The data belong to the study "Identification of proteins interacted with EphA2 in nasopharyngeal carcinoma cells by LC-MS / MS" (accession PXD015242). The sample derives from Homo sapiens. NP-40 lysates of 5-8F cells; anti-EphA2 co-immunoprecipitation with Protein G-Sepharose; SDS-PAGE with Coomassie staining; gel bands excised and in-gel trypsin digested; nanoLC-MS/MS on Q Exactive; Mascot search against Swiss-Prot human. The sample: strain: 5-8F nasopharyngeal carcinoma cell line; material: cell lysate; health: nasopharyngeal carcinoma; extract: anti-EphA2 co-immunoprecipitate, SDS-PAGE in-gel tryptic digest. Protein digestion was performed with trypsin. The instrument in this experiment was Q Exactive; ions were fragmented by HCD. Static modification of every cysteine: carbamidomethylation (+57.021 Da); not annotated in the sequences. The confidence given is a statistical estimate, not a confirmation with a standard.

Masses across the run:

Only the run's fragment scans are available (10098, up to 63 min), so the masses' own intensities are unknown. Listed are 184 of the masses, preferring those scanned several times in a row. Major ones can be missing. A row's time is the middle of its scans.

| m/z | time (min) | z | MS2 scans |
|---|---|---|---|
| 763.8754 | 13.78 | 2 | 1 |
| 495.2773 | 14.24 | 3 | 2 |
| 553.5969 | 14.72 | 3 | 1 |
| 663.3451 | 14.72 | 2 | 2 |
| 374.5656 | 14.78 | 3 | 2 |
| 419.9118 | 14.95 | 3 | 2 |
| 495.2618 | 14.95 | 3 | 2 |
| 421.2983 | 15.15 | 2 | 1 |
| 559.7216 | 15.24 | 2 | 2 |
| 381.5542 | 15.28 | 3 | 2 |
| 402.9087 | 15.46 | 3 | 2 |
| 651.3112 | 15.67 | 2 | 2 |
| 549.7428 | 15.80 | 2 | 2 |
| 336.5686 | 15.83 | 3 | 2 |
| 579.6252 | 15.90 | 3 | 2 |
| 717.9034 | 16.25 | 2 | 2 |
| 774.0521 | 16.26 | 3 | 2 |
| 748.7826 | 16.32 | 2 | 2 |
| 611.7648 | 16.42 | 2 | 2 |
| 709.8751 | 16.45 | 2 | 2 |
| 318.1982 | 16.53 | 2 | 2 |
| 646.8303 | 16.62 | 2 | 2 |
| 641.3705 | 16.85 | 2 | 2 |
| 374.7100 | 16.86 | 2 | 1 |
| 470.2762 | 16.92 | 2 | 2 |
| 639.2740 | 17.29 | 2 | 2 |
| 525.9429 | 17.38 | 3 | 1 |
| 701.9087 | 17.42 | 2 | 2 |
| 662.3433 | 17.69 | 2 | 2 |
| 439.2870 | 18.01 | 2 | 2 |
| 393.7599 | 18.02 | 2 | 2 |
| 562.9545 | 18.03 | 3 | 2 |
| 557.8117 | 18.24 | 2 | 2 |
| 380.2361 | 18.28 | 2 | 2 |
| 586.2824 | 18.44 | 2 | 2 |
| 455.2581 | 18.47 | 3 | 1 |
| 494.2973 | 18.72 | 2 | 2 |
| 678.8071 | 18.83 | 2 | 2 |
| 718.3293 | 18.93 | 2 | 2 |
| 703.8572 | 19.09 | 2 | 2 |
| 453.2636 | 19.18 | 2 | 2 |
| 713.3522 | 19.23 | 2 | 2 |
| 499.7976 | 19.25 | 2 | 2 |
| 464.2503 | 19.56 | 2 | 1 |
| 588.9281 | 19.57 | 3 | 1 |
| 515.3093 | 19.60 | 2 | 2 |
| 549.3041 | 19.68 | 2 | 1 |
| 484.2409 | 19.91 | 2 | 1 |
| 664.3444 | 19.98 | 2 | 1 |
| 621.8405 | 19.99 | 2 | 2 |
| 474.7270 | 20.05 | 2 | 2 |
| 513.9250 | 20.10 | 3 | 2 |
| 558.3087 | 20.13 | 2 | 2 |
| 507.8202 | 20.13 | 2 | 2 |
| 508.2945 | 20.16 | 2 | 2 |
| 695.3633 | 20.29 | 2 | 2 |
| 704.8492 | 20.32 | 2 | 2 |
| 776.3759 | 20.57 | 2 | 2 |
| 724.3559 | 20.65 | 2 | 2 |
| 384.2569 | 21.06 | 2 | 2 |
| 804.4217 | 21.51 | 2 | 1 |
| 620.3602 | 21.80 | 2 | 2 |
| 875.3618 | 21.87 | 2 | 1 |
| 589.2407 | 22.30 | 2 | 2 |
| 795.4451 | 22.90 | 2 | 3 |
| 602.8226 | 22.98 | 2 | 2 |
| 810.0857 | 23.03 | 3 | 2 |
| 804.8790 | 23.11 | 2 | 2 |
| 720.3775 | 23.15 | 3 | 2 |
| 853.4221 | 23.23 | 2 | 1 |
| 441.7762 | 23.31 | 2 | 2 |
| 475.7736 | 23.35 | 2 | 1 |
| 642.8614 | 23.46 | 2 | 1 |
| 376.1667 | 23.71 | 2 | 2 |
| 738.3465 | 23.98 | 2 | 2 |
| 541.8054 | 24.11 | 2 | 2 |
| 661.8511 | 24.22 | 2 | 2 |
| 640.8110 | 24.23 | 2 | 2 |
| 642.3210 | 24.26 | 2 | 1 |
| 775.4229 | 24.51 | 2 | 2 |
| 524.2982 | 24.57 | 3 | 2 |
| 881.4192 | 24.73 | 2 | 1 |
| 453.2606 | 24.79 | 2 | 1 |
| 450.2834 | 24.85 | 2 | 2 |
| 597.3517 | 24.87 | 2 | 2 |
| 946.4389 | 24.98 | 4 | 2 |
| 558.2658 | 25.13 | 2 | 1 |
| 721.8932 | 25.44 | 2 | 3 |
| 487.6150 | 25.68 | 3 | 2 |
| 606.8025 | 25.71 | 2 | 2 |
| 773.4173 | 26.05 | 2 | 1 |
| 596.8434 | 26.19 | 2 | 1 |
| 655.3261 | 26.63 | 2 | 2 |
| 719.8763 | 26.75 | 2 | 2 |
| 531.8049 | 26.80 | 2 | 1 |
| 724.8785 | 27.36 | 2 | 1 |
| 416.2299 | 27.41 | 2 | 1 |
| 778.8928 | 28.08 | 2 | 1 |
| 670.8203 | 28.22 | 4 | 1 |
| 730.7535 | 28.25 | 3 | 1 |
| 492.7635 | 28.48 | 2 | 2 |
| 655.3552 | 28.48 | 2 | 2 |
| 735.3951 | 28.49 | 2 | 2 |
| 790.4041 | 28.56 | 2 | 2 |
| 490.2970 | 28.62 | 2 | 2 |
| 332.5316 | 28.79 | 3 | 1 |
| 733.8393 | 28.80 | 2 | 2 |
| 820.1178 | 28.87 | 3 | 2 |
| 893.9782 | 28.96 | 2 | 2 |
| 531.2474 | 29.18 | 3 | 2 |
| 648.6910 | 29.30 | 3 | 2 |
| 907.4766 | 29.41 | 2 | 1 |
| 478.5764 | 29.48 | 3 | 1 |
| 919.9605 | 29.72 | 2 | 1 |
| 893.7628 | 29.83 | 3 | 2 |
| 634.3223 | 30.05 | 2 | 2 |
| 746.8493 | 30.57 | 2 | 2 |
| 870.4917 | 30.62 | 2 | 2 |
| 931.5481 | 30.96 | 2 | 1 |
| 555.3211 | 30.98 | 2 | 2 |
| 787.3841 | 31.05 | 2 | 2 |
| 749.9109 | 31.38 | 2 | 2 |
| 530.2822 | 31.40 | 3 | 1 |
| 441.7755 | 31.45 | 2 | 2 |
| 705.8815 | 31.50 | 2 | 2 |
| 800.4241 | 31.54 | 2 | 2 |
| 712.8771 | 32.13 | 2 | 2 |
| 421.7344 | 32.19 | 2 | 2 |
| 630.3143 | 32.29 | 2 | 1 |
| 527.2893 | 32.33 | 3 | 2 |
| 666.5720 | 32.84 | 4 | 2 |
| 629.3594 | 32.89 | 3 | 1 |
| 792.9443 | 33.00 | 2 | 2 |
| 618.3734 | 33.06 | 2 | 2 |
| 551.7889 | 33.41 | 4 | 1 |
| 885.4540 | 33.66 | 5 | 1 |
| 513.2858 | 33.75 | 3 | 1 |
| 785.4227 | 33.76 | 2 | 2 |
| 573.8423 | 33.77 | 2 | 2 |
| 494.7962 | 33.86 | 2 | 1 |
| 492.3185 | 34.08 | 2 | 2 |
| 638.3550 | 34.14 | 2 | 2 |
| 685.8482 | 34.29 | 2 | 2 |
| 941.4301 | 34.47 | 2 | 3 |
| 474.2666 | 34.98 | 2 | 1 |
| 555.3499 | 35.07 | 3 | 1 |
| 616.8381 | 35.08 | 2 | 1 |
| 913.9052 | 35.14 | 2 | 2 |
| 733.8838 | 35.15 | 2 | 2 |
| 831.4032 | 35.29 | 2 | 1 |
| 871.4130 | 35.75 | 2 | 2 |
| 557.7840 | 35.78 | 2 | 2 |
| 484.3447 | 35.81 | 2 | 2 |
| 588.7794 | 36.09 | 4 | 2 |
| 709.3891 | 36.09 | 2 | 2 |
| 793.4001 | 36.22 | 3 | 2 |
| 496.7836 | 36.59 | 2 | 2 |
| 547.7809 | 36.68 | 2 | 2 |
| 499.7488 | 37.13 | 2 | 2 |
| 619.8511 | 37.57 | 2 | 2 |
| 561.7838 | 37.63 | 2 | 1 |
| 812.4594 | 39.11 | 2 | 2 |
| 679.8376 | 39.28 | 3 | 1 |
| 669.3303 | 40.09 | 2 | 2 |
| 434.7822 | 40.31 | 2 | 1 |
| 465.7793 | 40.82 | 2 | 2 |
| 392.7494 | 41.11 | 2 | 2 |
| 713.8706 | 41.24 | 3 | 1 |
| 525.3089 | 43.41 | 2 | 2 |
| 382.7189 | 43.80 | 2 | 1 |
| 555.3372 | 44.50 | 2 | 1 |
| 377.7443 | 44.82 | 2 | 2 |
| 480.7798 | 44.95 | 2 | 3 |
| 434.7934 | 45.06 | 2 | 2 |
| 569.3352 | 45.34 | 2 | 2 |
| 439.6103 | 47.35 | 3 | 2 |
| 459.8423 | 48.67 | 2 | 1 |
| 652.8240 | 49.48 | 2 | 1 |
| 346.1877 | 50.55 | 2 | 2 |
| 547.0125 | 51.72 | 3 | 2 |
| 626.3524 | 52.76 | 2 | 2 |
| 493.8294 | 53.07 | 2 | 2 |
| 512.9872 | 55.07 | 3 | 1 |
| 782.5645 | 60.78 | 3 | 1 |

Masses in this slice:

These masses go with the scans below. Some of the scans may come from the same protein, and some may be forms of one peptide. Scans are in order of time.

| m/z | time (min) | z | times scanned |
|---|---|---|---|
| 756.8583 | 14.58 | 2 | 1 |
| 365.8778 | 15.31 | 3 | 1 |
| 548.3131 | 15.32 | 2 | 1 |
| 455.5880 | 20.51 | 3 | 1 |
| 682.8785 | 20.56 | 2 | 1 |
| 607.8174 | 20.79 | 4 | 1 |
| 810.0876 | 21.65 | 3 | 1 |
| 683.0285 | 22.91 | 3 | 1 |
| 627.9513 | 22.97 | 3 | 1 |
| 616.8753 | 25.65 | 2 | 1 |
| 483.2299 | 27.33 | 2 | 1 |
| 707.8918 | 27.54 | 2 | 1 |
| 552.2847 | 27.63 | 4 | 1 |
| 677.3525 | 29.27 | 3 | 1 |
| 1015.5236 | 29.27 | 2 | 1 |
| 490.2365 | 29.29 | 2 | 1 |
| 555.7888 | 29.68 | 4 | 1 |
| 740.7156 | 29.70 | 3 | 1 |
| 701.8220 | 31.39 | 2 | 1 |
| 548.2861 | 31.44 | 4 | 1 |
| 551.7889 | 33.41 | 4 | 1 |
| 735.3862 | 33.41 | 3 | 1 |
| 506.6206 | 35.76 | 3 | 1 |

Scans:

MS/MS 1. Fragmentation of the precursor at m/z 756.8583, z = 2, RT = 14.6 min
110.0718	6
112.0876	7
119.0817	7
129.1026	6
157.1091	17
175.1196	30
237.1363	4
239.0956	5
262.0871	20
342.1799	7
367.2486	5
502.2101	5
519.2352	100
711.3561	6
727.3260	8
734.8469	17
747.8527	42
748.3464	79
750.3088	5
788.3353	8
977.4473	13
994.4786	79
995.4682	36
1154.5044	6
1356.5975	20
Annotation:
175.1196 y1 +R
519.2352 y4 +CPS
788.3353 y7 +PGD
1356.5975 y12
367.2486 b3 +RPL
994.4786 b9
1154.5044 b10 +C
157.1091 y1-H2O
342.1799 y3-NH3
502.2101 y4-NH3
237.1363 b2-NH3
977.4473 b9-NH3
747.8527 parent-H2O^2
748.3464 parent-NH3^2
262.0871 int CT
112.0876 immonium R-NH3
Putative peptide: RPLPCTPGDCPSR (0.99)
Source protein: E3 ubiquitin-protein ligase CBL (CBL, P22681)

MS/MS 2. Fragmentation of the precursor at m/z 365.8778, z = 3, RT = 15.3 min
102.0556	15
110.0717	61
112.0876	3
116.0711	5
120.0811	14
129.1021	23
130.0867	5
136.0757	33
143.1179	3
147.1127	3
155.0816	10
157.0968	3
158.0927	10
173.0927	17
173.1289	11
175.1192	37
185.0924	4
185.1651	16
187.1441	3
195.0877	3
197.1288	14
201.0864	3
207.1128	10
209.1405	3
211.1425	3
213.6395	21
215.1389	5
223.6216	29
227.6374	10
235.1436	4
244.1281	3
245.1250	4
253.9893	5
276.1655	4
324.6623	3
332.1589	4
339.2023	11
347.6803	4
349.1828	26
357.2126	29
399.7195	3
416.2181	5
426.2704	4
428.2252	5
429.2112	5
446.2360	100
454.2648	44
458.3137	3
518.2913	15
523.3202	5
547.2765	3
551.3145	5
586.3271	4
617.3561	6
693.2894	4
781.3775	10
Annotation:
175.1192 y1 +R
349.1828 y3 +SS
446.2360 y4 +P
223.6216 y4^2
244.1281 b2 +DK
357.2126 b3 +L
454.2648 b4 +P
227.6374 b4^2
551.3145 b5 +P
276.1655 b5^2
158.0927 y1-NH3
245.1250 y2-NH3
332.1589 y3-NH3
428.2252 y4-H2O
429.2112 y4-NH3
339.2023 b3-H2O
426.2704 a4
523.3202 a5
157.0968 int PS-CO
185.0924 int PS
197.1288 int PV
211.1425 int LP
112.0876 immonium R-NH3
Putative peptide: DKLPPVPSSR (0.99)
Source protein: E3 ubiquitin-protein ligase CBL (CBL, P22681)

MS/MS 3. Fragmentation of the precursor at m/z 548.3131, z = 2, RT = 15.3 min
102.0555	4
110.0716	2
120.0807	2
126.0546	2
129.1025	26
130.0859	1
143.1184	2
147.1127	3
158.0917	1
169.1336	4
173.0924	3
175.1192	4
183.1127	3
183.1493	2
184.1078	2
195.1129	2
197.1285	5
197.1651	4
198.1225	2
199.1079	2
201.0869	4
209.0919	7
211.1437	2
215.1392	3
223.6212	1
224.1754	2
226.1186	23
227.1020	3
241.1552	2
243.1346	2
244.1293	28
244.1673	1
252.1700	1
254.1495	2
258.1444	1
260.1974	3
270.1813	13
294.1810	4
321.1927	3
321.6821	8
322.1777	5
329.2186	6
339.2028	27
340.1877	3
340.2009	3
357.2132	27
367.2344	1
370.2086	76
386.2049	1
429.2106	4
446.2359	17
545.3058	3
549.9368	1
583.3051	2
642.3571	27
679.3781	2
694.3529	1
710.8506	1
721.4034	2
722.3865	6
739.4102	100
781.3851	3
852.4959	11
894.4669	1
The same neutral mass as scan 2, in a different charge state and at about the same time. The peaks in common include scan 2's b2, b3, y1 and y4.
Annotation:
175.1192 y1 +R
446.2359 y4 +PSS
545.3058 y5 +V
642.3571 y6 +P
321.6821 y6^2
739.4102 y7 +P
370.2086 y7^2
852.4959 y8 +L
244.1293 b2 +DK
357.2132 b3 +L
158.0917 y1-NH3
429.2106 y4-NH3
721.4034 y7-H2O
722.3865 y7-NH3
226.1186 b2-H2O
227.1020 b2-NH3
339.2028 b3-H2O
340.1877 b3-NH3
329.2186 a3
169.1336 int PV-CO
183.1493 int LP-CO
195.1129 int PP
197.1285 int PV
211.1437 int LP
294.1810 int PPV
Putative peptide: DKLPPVPSSR (0.99)
Source protein: E3 ubiquitin-protein ligase CBL (CBL, P22681)

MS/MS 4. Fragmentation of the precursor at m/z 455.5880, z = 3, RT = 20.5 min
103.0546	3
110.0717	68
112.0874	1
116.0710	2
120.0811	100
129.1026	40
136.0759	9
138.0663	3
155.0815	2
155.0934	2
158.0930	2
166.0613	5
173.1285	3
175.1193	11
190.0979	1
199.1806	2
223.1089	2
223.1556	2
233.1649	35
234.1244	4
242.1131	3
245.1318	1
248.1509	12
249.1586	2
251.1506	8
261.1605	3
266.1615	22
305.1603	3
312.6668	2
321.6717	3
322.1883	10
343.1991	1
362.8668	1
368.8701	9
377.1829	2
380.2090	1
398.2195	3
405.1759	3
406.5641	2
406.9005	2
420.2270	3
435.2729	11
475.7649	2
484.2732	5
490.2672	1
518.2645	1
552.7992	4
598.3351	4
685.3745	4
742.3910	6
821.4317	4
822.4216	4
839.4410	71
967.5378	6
Annotation:
175.1193 y1 +R
322.1883 y2 +F
435.2729 y3 +I
598.3351 y4 +Y
685.3745 y5 +S
742.3910 y6 +G
839.4410 y7 +P
420.2270 y7^2
967.5378 y8 +K
484.2732 y8^2
552.7992 y9^2 +H
368.8701 y9^3
406.5641 y10^3 +I
261.1605 b2 +FI
398.2195 b3 +H
158.0930 y1-NH3
305.1603 y2-NH3
821.4317 y7-H2O
822.4216 y7-NH3
475.7649 y8-NH3^2
380.2090 b3-H2O
233.1649 a2
155.0815 int PG
223.1556 int IH-CO
242.1131 int PGS
251.1506 int IH
266.1615 int HK
405.1759 int PGSY
518.2645 int PGSYI
110.0717 immonium H
112.0874 immonium R-NH3
120.0811 immonium F
136.0759 immonium Y
406.9005 y10^3+i
Putative peptide: FIHKPGSYIFR (0.99)
Source protein: E3 ubiquitin-protein ligase CBL (CBL, P22681)

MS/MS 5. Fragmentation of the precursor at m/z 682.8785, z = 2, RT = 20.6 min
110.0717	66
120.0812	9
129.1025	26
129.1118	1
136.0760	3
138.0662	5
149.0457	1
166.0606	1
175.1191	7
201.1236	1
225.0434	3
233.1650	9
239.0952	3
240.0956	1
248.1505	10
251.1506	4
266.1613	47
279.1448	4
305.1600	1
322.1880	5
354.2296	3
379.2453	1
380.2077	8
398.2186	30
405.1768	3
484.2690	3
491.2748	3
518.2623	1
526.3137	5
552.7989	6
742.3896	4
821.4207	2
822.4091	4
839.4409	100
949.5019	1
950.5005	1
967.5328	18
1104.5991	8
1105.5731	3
The same neutral mass as scan 4, at another charge and at about the same time. The peaks in common include scan 4's b3, y1, y2, y6, y7, y8, y8^2 and y9^2.
Annotation:
175.1191 y1 +R
322.1880 y2 +F
742.3896 y6
839.4409 y7 +P
967.5328 y8 +K
484.2690 y8^2
1104.5991 y9 +H
552.7989 y9^2
398.2186 b3 +FIH
526.3137 b4 +K
305.1600 y2-NH3
821.4207 y7-H2O
822.4091 y7-NH3
950.5005 y8-NH3
380.2077 b3-H2O
233.1650 a2
251.1506 int IH
266.1613 int HK
379.2453 int IHK
405.1768 int PGSY
518.2623 int PGSYI
110.0717 immonium H
120.0812 immonium F
129.1118 immonium R
136.0760 immonium Y
Putative peptide: FIHKPGSYIFR (0.99)
Source protein: E3 ubiquitin-protein ligase CBL (CBL, P22681)

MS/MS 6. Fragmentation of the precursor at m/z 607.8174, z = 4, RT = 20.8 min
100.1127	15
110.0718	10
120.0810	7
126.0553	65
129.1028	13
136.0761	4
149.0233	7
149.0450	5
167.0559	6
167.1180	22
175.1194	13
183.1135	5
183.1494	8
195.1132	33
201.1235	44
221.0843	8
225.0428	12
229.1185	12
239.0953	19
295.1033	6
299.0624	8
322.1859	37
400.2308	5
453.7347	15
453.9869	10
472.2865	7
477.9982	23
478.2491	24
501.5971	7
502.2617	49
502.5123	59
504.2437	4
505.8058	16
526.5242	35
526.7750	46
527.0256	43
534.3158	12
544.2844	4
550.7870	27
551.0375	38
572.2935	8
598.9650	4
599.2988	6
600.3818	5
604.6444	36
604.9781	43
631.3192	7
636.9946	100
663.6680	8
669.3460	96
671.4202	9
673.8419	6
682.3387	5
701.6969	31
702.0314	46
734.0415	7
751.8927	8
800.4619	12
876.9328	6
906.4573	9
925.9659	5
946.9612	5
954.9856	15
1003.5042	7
Annotation:
175.1194 y1 +R
400.2308 y3 +PQ
322.1859 y5^2 +SR
673.8419 y12^2
751.8927 y13^2 +R
501.5971 y13^3
572.2935 y15^3 +PD
906.4573 y16^2 +P
604.6444 y16^3
954.9856 y17^2 +P
636.9946 y17^3
669.3460 y18^3 +P
701.6969 y19^3 +P
526.5242 y19^4
734.0415 y20^3 +P
550.7870 y20^4
229.1185 b2 +DL
502.2617 b5-H2O
201.1235 a2
504.2437 int PPPPD
136.0761 immonium Y
526.7750 y19^4+i
527.0256 y19^4+2i
551.0375 y20^4+i
604.9781 y16^3+i
702.0314 y19^3+i
Putative peptide: DLPPPPPPDRPYSVGAESRPQR (0.99)
Source protein: E3 ubiquitin-protein ligase CBL (CBL, P22681)

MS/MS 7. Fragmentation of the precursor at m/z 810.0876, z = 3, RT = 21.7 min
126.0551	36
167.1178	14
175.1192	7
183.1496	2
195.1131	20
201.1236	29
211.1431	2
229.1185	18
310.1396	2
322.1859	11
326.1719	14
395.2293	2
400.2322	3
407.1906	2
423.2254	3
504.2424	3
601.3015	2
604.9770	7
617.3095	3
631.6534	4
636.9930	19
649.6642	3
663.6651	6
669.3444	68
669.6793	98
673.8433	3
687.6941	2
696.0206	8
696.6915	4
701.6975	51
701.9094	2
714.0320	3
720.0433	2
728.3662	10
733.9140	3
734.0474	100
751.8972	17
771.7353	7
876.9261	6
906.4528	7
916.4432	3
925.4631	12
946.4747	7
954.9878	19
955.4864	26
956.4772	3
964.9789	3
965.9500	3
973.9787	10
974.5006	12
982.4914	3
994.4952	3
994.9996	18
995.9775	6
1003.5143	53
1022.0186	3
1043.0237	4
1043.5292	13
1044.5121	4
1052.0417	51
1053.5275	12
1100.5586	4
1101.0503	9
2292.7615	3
Same neutral mass as scan 6, in a different charge state. Recurring here: that scan's y1, y3, y5^2, y12^2, y13^2, y17^2, y19^3 and y20^3.
Annotation:
175.1192 y1 +R
400.2322 y3 +PQ
322.1859 y5^2 +SR
673.8433 y12^2
751.8972 y13^2 +R
954.9878 y17^2
1003.5143 y18^2 +P
1052.0417 y19^2 +P
701.6975 y19^3
1100.5586 y20^2 +P
734.0474 y20^3
229.1185 b2 +DL
326.1719 b3 +P
423.2254 b4 +P
946.4747 y17-NH3^2
994.9996 y18-NH3^2
1043.5292 y19-NH3^2
201.1236 a2
395.2293 a4
310.1396 int PPD
407.1906 int PPPD
504.2424 int PPPPD
601.3015 int PPPPPD
955.4864 y17^2+i
Putative peptide: DLPPPPPPDRPYSVGAESRPQR (0.90)
Source protein: E3 ubiquitin-protein ligase CBL (CBL, P22681)

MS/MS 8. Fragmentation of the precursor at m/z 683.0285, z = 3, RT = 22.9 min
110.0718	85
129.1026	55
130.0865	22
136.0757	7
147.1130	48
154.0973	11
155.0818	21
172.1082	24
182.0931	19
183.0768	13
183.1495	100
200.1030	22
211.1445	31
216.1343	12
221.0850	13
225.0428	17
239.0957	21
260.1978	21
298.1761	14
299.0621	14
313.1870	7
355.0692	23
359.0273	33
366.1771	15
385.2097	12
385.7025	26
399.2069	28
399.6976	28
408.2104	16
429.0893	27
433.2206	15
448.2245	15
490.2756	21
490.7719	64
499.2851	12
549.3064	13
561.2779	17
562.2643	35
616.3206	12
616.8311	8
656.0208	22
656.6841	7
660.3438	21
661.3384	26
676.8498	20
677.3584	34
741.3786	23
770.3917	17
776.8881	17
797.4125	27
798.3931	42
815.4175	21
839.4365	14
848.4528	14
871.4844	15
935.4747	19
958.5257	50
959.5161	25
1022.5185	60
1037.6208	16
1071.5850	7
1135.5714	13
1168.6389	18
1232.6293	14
Annotation:
147.1130 y1 +K
260.1978 y2 +L
549.3064 y5 +AM(+15.99)A
848.4528 y8 +GLE
1022.5185 y10 +SS
616.8311 y12^2 +PI
200.1030 b2 +QA
313.1870 b3 +L
815.4175 b7
408.2104 b7^2
129.1026 y1-H2O
130.0865 y1-NH3
871.4844 y9-CH4SO
958.5257 y10-CH4SO
182.0931 b2-H2O
183.0768 b2-NH3
433.2206 b4-NH3
561.2779 b5-H2O
562.2643 b5-NH3
660.3438 b6-H2O
797.4125 b7-H2O
798.3931 b7-NH3
399.2069 b7-H2O^2
399.6976 b7-NH3^2
448.2245 b8-NH3^2
676.8498 b13-NH3^2
741.3786 b14-NH3^2
776.8881 b15-NH3^2
172.1082 a2
183.1495 int PI-CO
211.1445 int PI
298.1761 int PIS
366.1771 int HEV
385.2097 int PISS
110.0718 immonium H
Putative peptide: QALHEVHPISSGLEAM(+15.99)ALK (0.99)
Source protein: E3 ubiquitin-protein ligase CBL (CBL, P22681)

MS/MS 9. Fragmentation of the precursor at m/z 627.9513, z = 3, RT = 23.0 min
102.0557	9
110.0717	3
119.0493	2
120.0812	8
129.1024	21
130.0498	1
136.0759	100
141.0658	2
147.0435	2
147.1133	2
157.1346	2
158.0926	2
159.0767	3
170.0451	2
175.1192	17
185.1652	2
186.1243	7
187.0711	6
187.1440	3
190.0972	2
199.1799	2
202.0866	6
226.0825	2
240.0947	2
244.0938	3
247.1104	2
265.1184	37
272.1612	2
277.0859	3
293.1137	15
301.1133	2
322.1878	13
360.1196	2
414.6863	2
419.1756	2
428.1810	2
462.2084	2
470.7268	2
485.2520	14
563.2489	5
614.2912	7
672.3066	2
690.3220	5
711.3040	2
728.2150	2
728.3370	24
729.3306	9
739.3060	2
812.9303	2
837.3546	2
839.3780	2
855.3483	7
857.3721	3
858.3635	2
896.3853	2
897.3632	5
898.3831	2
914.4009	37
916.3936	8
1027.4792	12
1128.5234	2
Annotation:
175.1192 y1 +R
322.1878 y2 +F
485.2520 y3 +Y
614.2912 y4 +E
728.3370 y5 +N
857.3721 y6 +E
914.4009 y7 +G
1027.4792 y8 +L
1128.5234 y9 +T
293.1137 b2 +YE
855.3483 b7
428.1810 b7^2
158.0926 y1-NH3
711.3040 y5-NH3
839.3780 y6-H2O
896.3853 y7-H2O
897.3632 y7-NH3
837.3546 b7-H2O
419.1756 b7-H2O^2
265.1184 a2
159.0767 int EG-CO
186.1243 int GK
187.0711 int EG
226.0825 int EN-H2O
244.0938 int EN
272.1612 int TLG
277.0859 int M(+15.99)E
301.1133 int GEN
102.0557 immonium E
120.0812 immonium F
136.0759 immonium Y
Putative peptide: YEGKM(+15.99)ETLGENEYFR (0.99)
Source protein: E3 ubiquitin-protein ligase CBL (CBL, P22681)

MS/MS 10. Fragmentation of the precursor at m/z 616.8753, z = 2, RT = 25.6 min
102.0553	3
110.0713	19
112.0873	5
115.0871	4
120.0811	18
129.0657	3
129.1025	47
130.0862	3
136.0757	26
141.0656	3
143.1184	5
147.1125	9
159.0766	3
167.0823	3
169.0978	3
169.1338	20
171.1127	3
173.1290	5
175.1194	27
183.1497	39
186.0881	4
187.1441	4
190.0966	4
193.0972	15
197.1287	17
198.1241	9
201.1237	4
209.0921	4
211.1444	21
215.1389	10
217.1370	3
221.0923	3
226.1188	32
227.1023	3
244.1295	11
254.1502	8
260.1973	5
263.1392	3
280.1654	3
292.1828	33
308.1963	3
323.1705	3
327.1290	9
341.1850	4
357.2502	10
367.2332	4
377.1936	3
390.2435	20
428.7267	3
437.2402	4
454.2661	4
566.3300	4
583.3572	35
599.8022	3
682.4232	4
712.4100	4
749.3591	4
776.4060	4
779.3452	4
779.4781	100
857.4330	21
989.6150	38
Annotation:
175.1194 y1 +R
583.3572 y5
292.1828 y5^2
682.4232 y6 +V
779.4781 y7 +P
390.2435 y7^2
989.6150 y9 +PL
244.1295 b2 +DK
341.1850 b3 +P
454.2661 b4 +L
566.3300 y5-NH3
226.1188 b2-H2O
227.1023 b2-NH3
323.1705 b3-H2O
437.2402 b4-NH3
169.1338 int PV-CO
183.1497 int PL-CO
187.1441 int TL-CO
197.1287 int PV
211.1444 int PL
215.1389 int TL
308.1963 int PLP
112.0873 immonium R-NH3
Putative peptide: DKPLPVPPTLR (0.99)
Source protein: E3 ubiquitin-protein ligase CBL (CBL, P22681)

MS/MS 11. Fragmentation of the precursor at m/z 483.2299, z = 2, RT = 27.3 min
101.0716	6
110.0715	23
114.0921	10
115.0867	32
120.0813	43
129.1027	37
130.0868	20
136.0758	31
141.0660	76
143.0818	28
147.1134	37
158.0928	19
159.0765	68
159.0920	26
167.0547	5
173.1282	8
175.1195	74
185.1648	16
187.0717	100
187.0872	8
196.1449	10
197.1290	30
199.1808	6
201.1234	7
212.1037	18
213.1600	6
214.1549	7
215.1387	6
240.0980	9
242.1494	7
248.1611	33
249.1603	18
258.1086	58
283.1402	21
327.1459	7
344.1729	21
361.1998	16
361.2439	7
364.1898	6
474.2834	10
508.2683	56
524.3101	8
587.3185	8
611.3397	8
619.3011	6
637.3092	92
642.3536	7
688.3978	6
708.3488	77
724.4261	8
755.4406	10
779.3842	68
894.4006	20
Annotation:
175.1195 y1 +R
361.1998 y2 +W
508.2683 y3 +F
637.3092 y4 +E
708.3488 y5 +A
779.3842 y6 +A
187.0717 b2 +AD
258.1086 b3 +A
158.0928 y1-NH3
344.1729 y2-NH3
619.3011 y4-H2O
240.0980 b3-H2O
159.0765 a2
115.0867 int AA-CO
143.0818 int AA
120.0813 immonium F
159.0920 immonium W
Putative peptide: ADAAEFWR (0.99)
Source protein: E3 ubiquitin-protein ligase CBL (CBL, P22681) (or a close relative)

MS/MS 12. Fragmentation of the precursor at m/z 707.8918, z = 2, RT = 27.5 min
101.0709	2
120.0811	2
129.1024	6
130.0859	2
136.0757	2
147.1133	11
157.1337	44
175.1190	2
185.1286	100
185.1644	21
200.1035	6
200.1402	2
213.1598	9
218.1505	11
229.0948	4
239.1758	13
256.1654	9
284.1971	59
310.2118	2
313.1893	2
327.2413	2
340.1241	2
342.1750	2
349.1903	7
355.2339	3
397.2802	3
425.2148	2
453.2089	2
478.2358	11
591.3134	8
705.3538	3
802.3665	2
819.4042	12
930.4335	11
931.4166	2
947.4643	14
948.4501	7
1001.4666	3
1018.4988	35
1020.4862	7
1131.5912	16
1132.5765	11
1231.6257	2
Annotation:
147.1133 y1 +K
218.1505 y2 +A
349.1903 y3 +M
478.2358 y4 +E
591.3134 y5 +I
705.3538 y6 +N
819.4042 y7 +N
947.4643 y8 +Q
1018.4988 y9 +A
1131.5912 y10 +I
185.1286 b2 +AL
284.1971 b3 +V
397.2802 b4 +I
129.1024 y1-H2O
130.0859 y1-NH3
200.1402 y2-H2O
802.3665 y7-NH3
930.4335 y8-NH3
1001.4666 y9-NH3
157.1337 a2
185.1644 int LV-CO
200.1035 int AQ
213.1598 int LV
229.0948 int NN
313.1893 int IAQ
342.1750 int NNI
101.0709 immonium Q
Putative peptide: ALVIAQNNIEMAK (0.99)
Source protein: E3 ubiquitin-protein ligase CBL (CBL, P22681)

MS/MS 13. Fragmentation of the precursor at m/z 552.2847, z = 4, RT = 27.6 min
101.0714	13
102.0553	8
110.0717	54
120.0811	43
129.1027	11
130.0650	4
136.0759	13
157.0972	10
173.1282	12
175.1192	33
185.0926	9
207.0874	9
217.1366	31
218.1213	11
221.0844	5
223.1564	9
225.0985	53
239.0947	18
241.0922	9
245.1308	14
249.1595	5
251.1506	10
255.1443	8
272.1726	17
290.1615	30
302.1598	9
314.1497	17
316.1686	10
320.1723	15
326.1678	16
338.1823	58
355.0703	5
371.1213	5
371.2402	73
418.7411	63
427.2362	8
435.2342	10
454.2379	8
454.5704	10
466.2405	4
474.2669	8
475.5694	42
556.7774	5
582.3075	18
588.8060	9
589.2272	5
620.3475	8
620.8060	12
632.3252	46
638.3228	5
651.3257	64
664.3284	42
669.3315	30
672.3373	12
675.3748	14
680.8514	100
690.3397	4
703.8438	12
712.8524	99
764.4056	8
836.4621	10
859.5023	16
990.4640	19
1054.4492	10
Annotation:
175.1192 y1 +R
272.1726 y2 +P
371.2402 y3 +V
418.7411 y7^2
556.7774 y9^2 +M(+15.99)E
620.8060 y10^2 +Q
664.3284 y11^2 +S
712.8524 y12^2 +P
475.5694 y12^3
225.0985 b2 +HS
338.1823 b3 +L
435.2342 b4 +P
218.1213 b4^2
582.3075 b5 +F
669.3315 b6 +S
255.1443 y2-NH3
588.8060 y10-CH4SO^2
632.3252 y11-CH4SO^2
680.8514 y12-CH4SO^2
703.8438 y12-H2O^2
207.0874 b2-H2O
320.1723 b3-H2O
651.3257 b6-H2O
326.1678 b6-H2O^2
764.4056 b7-H2O
157.0972 int PS-CO
185.0926 int PS
245.1308 int PF
466.2405 int PRPD
589.2272 int PSQM(+15.99)E
101.0714 immonium Q
102.0553 immonium E
110.0717 immonium H
120.0811 immonium F
Putative peptide: HSLPFSLPSQM(+15.99)EPRPDVPR (0.99)
Source protein: E3 ubiquitin-protein ligase CBL (CBL, P22681)

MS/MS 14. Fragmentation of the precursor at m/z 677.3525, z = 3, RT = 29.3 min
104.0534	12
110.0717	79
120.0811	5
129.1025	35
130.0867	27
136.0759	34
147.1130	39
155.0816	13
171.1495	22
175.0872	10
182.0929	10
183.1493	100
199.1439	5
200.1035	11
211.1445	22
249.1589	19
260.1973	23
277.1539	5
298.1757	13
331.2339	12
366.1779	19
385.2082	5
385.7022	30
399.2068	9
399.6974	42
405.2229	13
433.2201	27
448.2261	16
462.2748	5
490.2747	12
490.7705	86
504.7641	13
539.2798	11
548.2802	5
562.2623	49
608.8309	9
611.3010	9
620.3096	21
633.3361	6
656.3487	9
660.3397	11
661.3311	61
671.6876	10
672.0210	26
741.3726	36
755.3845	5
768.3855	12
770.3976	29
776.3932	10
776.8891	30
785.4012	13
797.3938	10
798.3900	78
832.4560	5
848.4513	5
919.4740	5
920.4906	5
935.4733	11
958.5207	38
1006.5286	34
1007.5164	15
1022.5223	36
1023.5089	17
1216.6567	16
Relative to scan 8, the neutral mass is about 17.03 Da lighter. The peaks in common include scan 8's y1, y2, y8 and y10. Shifted by that mass, divided by the ion's charge: scan 8's b7 to 798.3900, b7^2 to 399.6974.
Annotation:
147.1130 y1 +K
260.1973 y2 +L
331.2339 y3 +A
848.4513 y8
1022.5223 y10 +SS
433.2201 b4
562.2623 b5 +E
661.3311 b6 +V
798.3900 b7 +H
399.6974 b7^2
448.2261 b8^2 +P
504.7641 b9^2 +I
548.2802 b10^2 +S
620.3096 b12^2 +SG
741.3726 b14^2 +LE
776.8891 b15^2 +A
129.1025 y1-H2O
130.0867 y1-NH3
660.3397 y6-H2O
958.5207 y10-CH4SO
539.2798 b10-H2O^2
611.3010 b12-H2O^2
768.3855 b15-NH3^2
155.0816 a2
405.2229 a4
633.3361 a6
770.3976 a7
183.1493 int PI-CO
211.1445 int PI
298.1757 int PIS
366.1779 int HEV
385.2082 int PISS
104.0534 immonium M
110.0717 immonium H
Putative peptide: (-17.03)-QALHEVHPISSGLEAM(+15.99)ALK (0.99)
Source protein: E3 ubiquitin-protein ligase CBL (CBL, P22681)

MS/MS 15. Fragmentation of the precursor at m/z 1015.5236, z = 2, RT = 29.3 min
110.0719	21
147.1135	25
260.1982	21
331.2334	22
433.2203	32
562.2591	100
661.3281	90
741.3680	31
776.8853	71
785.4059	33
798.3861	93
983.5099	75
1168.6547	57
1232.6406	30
Same neutral mass as scan 14, in a different charge state and at about the same time. Shared peaks include scan 14's b5, b6, b7, b14^2, b15^2, y1, y2 and y3.
Annotation:
147.1135 y1 +K
260.1982 y2 +L
331.2334 y3 +A
1232.6406 y12
433.2203 b4
562.2591 b5 +E
661.3281 b6 +V
798.3861 b7 +H
741.3680 b14^2
776.8853 b15^2 +A
1168.6547 y12-CH4SO
110.0719 immonium H
Putative peptide: (-17.03)-QALHEVHPISSGLEAM(+15.99)ALK (0.99)
Source protein: E3 ubiquitin-protein ligase CBL (CBL, P22681)

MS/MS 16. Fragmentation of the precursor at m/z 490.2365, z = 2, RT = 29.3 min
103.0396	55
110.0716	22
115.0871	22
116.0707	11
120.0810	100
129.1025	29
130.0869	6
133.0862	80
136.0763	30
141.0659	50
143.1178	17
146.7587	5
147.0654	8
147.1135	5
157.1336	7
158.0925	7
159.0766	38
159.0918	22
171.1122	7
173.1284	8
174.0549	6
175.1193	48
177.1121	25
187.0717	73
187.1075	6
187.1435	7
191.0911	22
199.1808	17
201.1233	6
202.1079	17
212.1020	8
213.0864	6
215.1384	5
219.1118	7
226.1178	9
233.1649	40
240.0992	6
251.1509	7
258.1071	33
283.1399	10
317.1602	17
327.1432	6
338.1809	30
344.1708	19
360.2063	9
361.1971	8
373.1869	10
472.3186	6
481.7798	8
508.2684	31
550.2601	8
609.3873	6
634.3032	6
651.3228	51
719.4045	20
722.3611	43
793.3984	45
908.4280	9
Compared with scan 11, the neutral mass is about 14.01 Da heavier. Recurring here: scan 11's b2, b3, y1, y2 and y3. Moved by the same mass: scan 11's y4 to 651.3228, y5 to 722.3611, y6 to 793.3984.
Annotation:
175.1193 y1 +R
361.1971 y2 +W
508.2684 y3 +F
651.3228 y4 +E(+14.02)
722.3611 y5 +A
793.3984 y6 +A
908.4280 y7 +D
187.0717 b2 +AD
258.1071 b3 +A
158.0925 y1-NH3
344.1708 y2-NH3
634.3032 y4-NH3
317.1602 y4-H2O^2
240.0992 b3-H2O
159.0766 a2
120.0810 immonium F
159.0918 immonium W
Putative peptide: ADAAE(+14.02)FWR (0.90)
Source protein: E3 ubiquitin-protein ligase CBL (CBL, P22681) (or a close relative)

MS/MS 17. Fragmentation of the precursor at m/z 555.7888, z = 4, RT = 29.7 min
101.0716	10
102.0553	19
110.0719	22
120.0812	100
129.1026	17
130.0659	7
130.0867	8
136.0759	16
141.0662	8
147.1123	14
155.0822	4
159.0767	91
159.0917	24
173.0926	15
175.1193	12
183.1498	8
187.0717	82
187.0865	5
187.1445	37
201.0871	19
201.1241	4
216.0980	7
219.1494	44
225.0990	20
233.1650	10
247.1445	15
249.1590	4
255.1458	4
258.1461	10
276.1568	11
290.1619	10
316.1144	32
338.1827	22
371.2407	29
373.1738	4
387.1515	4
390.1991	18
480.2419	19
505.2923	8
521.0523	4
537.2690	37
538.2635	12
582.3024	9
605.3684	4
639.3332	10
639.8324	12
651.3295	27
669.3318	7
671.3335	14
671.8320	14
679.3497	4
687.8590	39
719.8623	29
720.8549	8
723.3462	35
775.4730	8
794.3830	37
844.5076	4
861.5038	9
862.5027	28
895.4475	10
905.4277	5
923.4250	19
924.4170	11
Annotation:
175.1193 y1 +R
371.2407 y3 +VP
247.1445 y6^3 +RPD
671.3335 y11^2
719.8623 y12^2 +P
480.2419 y12^3
225.0990 b2 +HS
338.1827 b3 +L
582.3024 b5 +PF
669.3318 b6 +S
255.1458 y2-NH3
639.3332 y11-CH4SO^2
687.8590 y12-CH4SO^2
651.3295 b6-H2O
101.0716 immonium Q
110.0719 immonium H
120.0812 immonium F
639.8324 y11-CH4SO^2+i
671.8320 y11^2+i
Putative peptide: HSLPFSLPSQM(+15.99)E(+14.02)PRPDVPR (0.50); or HSLPFSLPSQM(+15.99)EPRPD(+14.02)VPR (0.20); or HSLPFSLPSQM(+15.99)EPR(+14.02)PDVPR (0.15)
Too few site-determining ions to place the modification firmly.
Source protein: E3 ubiquitin-protein ligase CBL (CBL, P22681)

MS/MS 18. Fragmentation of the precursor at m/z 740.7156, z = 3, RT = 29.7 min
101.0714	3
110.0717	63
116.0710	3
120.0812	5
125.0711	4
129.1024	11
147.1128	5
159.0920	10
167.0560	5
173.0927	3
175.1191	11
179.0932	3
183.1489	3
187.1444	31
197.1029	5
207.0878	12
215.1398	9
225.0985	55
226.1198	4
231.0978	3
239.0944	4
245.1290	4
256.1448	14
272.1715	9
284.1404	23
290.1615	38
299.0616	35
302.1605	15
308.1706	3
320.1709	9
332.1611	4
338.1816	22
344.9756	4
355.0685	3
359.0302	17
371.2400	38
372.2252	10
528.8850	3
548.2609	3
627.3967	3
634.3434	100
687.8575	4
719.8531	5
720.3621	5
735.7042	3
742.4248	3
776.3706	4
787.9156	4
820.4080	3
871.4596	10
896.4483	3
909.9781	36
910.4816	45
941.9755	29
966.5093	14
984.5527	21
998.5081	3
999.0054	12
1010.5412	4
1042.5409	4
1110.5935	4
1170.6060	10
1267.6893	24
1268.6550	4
Annotation:
175.1191 y1 +R
272.1715 y2 +P
371.2400 y3 +V
719.8531 y12^2
941.9755 y16^2
998.5081 y17^2 +L
225.0985 b2 +HS
338.1816 b3 +L
966.5093 b9
687.8575 y12-CH4SO^2
909.9781 y16-CH4SO^2
207.0878 b2-H2O
320.1709 b3-H2O
197.1029 a2
332.1611 int PFS
101.0714 immonium Q
110.0717 immonium H
120.0812 immonium F
910.4816 y16-CH4SO^2+i
Putative peptide: HSLPFSLPSQM(+15.99)E(+14.02)PRPDVPR (0.20); or HSLPFSLPSQM(+15.99)EPRPD(+14.02)VPR (0.10); or HSLPFSLPSQM(+15.99)EPR(+14.02)PDVPR (0.05)
Too few site-determining ions to place the modification firmly.
Source protein: E3 ubiquitin-protein ligase CBL (CBL, P22681), if the peptide is right

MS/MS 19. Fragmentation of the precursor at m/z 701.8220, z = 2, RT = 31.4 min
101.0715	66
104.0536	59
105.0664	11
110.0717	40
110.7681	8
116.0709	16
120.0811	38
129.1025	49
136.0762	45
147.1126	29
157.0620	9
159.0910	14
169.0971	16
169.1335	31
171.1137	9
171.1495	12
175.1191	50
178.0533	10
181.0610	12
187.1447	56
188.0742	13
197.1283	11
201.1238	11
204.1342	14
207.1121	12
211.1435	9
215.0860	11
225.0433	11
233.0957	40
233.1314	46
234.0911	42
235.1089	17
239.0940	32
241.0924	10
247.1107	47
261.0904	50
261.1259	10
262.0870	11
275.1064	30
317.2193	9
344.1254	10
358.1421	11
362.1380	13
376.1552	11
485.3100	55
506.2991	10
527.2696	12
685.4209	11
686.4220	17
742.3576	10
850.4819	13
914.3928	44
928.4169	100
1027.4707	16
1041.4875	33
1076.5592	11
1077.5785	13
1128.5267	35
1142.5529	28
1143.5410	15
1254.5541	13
Annotation:
175.1191 y1 +R
742.3576 y5
928.4169 y7 +GE
1142.5529 y9 +TL
261.0904 b2 +ME
362.1380 b3 +T
1254.5541 y10-NH3
344.1254 b3-H2O
233.0957 a2
104.0536 immonium M
120.0811 immonium F
136.0762 immonium Y
Putative peptide: METLGENE(+14.02)YFR (0.70); or METLGE(+14.02)NEYFR (0.15)
Too few site-determining ions to place the modification firmly.
Source protein: E3 ubiquitin-protein ligase CBL (CBL, P22681)

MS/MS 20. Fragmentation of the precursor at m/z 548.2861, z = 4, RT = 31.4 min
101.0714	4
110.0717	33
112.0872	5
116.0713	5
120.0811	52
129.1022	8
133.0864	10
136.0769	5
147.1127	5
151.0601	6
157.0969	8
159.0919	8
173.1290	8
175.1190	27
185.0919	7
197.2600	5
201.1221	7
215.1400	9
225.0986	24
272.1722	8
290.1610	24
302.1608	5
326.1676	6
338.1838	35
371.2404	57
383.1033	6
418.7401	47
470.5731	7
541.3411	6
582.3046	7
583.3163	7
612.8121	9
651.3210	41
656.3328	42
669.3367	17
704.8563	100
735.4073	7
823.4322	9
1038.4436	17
Compared with scan 13, this peptide measures about 15.99 Da lighter. Recurring here: that scan's b2, b3, b5, b6, y1, y2, y3 and y7^2. Moved by the same mass, divided by the ion's charge: that scan's y10^2 to 612.8121, y11^2 to 656.3328, y12^2 to 704.8563.
Annotation:
175.1190 y1 +R
272.1722 y2 +P
371.2404 y3 +V
583.3163 y5 +PD
418.7401 y7^2 +PR
612.8121 y10^2 +QME
656.3328 y11^2 +S
704.8563 y12^2 +P
225.0986 b2 +HS
338.1838 b3 +L
582.3046 b5 +PF
669.3367 b6 +S
651.3210 b6-H2O
326.1676 b6-H2O^2
157.0969 int PS-CO
173.1290 int SL-CO
185.0919 int PS
201.1221 int SL
101.0714 immonium Q
110.0717 immonium H
112.0872 immonium R-NH3
120.0811 immonium F
Putative peptide: HSLPFSLPSQMEPRPDVPR (0.99)
Source protein: E3 ubiquitin-protein ligase CBL (CBL, P22681)

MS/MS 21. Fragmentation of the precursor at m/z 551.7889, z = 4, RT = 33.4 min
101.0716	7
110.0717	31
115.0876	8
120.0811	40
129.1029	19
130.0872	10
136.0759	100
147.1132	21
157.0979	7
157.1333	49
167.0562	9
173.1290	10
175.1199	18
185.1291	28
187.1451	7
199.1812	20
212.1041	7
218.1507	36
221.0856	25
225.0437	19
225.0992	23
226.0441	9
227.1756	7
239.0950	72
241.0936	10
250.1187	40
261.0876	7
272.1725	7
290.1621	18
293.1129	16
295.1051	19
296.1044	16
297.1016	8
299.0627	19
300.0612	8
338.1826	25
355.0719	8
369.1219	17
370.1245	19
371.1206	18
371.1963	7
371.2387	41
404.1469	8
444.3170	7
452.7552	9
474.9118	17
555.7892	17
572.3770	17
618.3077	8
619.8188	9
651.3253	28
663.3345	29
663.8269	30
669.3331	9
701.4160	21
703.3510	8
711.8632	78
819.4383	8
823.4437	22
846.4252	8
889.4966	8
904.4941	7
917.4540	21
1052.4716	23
Against scan 20, this peptide measures about 14.01 Da heavier. Shared peaks include that scan's b2, b3, b6, y1, y2 and y3. Shifted by that mass, divided by the ion's charge: scan 20's y10^2 to 619.8188, y11^2 to 663.3345, y12^2 to 711.8632.
Annotation:
175.1199 y1 +R
272.1725 y2 +P
371.2387 y3 +V
555.7892 y9^2
619.8188 y10^2 +Q
663.3345 y11^2 +S
711.8632 y12^2 +P
474.9118 y12^3
225.0992 b2 +HS
338.1826 b3 +L
669.3331 b6 +PFS
917.4540 b16^2
819.4383 y7-NH3
703.3510 y12-NH3^2
651.3253 b6-H2O
101.0716 immonium Q
110.0717 immonium H
120.0811 immonium F
Putative peptide: HSLPFSLPSQME(+14.02)PRPDVPR (0.70); or HSLPFSLPSQMEPRPD(+14.02)VPR (0.10); or HSLPFSLPSQMEPR(+14.02)PDVPR (0.05)
Too few site-determining ions to place the modification firmly.
Source protein: E3 ubiquitin-protein ligase CBL (CBL, P22681)

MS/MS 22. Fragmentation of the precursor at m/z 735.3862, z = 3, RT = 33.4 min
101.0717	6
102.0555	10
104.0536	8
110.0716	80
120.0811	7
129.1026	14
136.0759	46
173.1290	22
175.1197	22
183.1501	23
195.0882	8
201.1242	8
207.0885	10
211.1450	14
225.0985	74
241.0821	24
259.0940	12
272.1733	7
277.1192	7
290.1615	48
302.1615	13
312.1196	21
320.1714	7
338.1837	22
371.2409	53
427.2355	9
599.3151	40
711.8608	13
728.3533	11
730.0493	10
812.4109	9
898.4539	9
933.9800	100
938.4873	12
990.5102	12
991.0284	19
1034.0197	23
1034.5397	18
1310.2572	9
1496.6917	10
Annotation:
175.1197 y1 +R
272.1733 y2 +P
371.2409 y3 +V
711.8608 y12^2
933.9800 y16^2
990.5102 y17^2 +L
1034.0197 y18^2 +S
225.0985 b2 +HS
338.1837 b3 +L
207.0885 b2-H2O
320.1714 b3-H2O
173.1290 int SL-CO
183.1501 int LP-CO
201.1242 int SL
211.1450 int LP
101.0717 immonium Q
104.0536 immonium M
110.0716 immonium H
120.0811 immonium F
Putative peptide: HSLPFSLPSQME(+14.02)PRPDVPR (0.20); or HSLPFSLPSQMEPRPD(+14.02)VPR (0.10); or HSLPFSLPSQMEPR(+14.02)PDVPR (0.05)
Too few site-determining ions to place the modification firmly.
Source protein: E3 ubiquitin-protein ligase CBL (CBL, P22681), if the peptide is right

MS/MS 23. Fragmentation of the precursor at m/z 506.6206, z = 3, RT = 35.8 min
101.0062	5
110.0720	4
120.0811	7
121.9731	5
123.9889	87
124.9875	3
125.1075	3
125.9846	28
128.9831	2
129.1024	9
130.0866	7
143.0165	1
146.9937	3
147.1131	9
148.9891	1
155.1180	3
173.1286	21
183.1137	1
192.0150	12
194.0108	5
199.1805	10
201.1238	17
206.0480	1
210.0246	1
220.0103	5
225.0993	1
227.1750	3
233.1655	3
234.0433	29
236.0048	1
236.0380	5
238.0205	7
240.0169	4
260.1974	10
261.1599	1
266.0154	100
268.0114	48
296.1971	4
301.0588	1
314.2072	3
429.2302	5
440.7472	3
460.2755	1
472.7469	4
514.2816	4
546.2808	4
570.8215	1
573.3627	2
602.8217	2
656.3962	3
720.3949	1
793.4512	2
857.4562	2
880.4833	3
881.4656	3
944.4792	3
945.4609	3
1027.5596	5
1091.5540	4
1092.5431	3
Annotation:
147.1131 y1 +K
260.1974 y2 +L
460.2755 y4 +AE
573.3627 y5 +L
720.3949 y6 +M(+15.99)
857.4562 y7 +H
429.2302 y7^2
944.4792 y8 +S
472.7469 y8^2
1091.5540 y9 +F
546.2808 y9^2
602.8217 y10^2 +I
201.1238 b2 +LS
314.2072 b3 +L
129.1024 y1-H2O
130.0866 y1-NH3
656.3962 y6-CH4SO
793.4512 y7-CH4SO
880.4833 y8-CH4SO
440.7472 y8-CH4SO^2
1027.5596 y9-CH4SO
514.2816 y9-CH4SO^2
570.8215 y10-CH4SO^2
183.1137 b2-H2O
296.1971 b3-H2O
173.1286 a2
110.0720 immonium H
120.0811 immonium F
Putative peptide: LSLIFSHM(+15.99)LAELK (0.95)
Source protein: E3 ubiquitin-protein ligase CBL (CBL, P22681) (or a close relative)

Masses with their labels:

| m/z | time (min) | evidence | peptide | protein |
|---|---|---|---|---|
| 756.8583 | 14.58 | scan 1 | RPLPCTPGDCPSR | CBL |
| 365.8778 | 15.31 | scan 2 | DKLPPVPSSR | CBL |
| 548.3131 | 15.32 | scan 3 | DKLPPVPSSR | CBL |
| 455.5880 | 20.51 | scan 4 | FIHKPGSYIFR | CBL |
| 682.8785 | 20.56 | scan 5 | FIHKPGSYIFR | CBL |
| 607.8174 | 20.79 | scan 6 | DLPPPPPPDRPYSVGAESRPQR | CBL |
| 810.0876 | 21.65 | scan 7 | DLPPPPPPDRPYSVGAESRPQR | CBL |
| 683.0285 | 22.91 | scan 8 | QALHEVHPISSGLEAM(+15.99)ALK | CBL |
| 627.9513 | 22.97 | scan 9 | YEGKM(+15.99)ETLGENEYFR | CBL |
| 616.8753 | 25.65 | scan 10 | DKPLPVPPTLR | CBL |
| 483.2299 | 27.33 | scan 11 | ADAAEFWR | CBL (or a close relative) |
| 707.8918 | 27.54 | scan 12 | ALVIAQNNIEMAK | CBL |
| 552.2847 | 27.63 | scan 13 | HSLPFSLPSQM(+15.99)EPRPDVPR | CBL |
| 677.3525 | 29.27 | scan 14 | (-17.03)-QALHEVHPISSGLEAM(+15.99)ALK | CBL |
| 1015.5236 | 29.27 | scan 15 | (-17.03)-QALHEVHPISSGLEAM(+15.99)ALK | CBL |
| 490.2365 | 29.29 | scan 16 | ADAAE(+14.02)FWR | CBL (or a close relative) |
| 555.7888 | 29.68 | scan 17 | HSLPFSLPSQM(+15.99)E(+14.02)PRPDVPR (site uncertain) | CBL |
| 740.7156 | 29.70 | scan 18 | HSLPFSLPSQM(+15.99)E(+14.02)PRPDVPR (only a guess) | CBL, if the peptide is right |
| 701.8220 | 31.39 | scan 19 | METLGENE(+14.02)YFR (site uncertain) | CBL |
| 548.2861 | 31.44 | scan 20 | HSLPFSLPSQMEPRPDVPR | CBL |
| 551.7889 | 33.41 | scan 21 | HSLPFSLPSQME(+14.02)PRPDVPR (site uncertain) | CBL |
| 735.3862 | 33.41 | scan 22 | HSLPFSLPSQME(+14.02)PRPDVPR (only a guess) | CBL, if the peptide is right |
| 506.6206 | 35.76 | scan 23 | LSLIFSHM(+15.99)LAELK | CBL (or a close relative) |

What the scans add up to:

- Scans 1, 2, 3, 4, 5, 6, 7, 8, 9, 10, 11, 12, 13, 14, 15, 16, 17, 19, 20, 21 and 23: 12 peptides of E3 ubiquitin-protein ligase CBL (CBL, P22681). These scans cover residues 102-116, 154-166, 184-191, 207-225, 284-294, 530-585, 618-636 and 877-889 of its 906 residues. 2 of the peptides could also come from a close relative. Scans 18 and 22 may belong here too.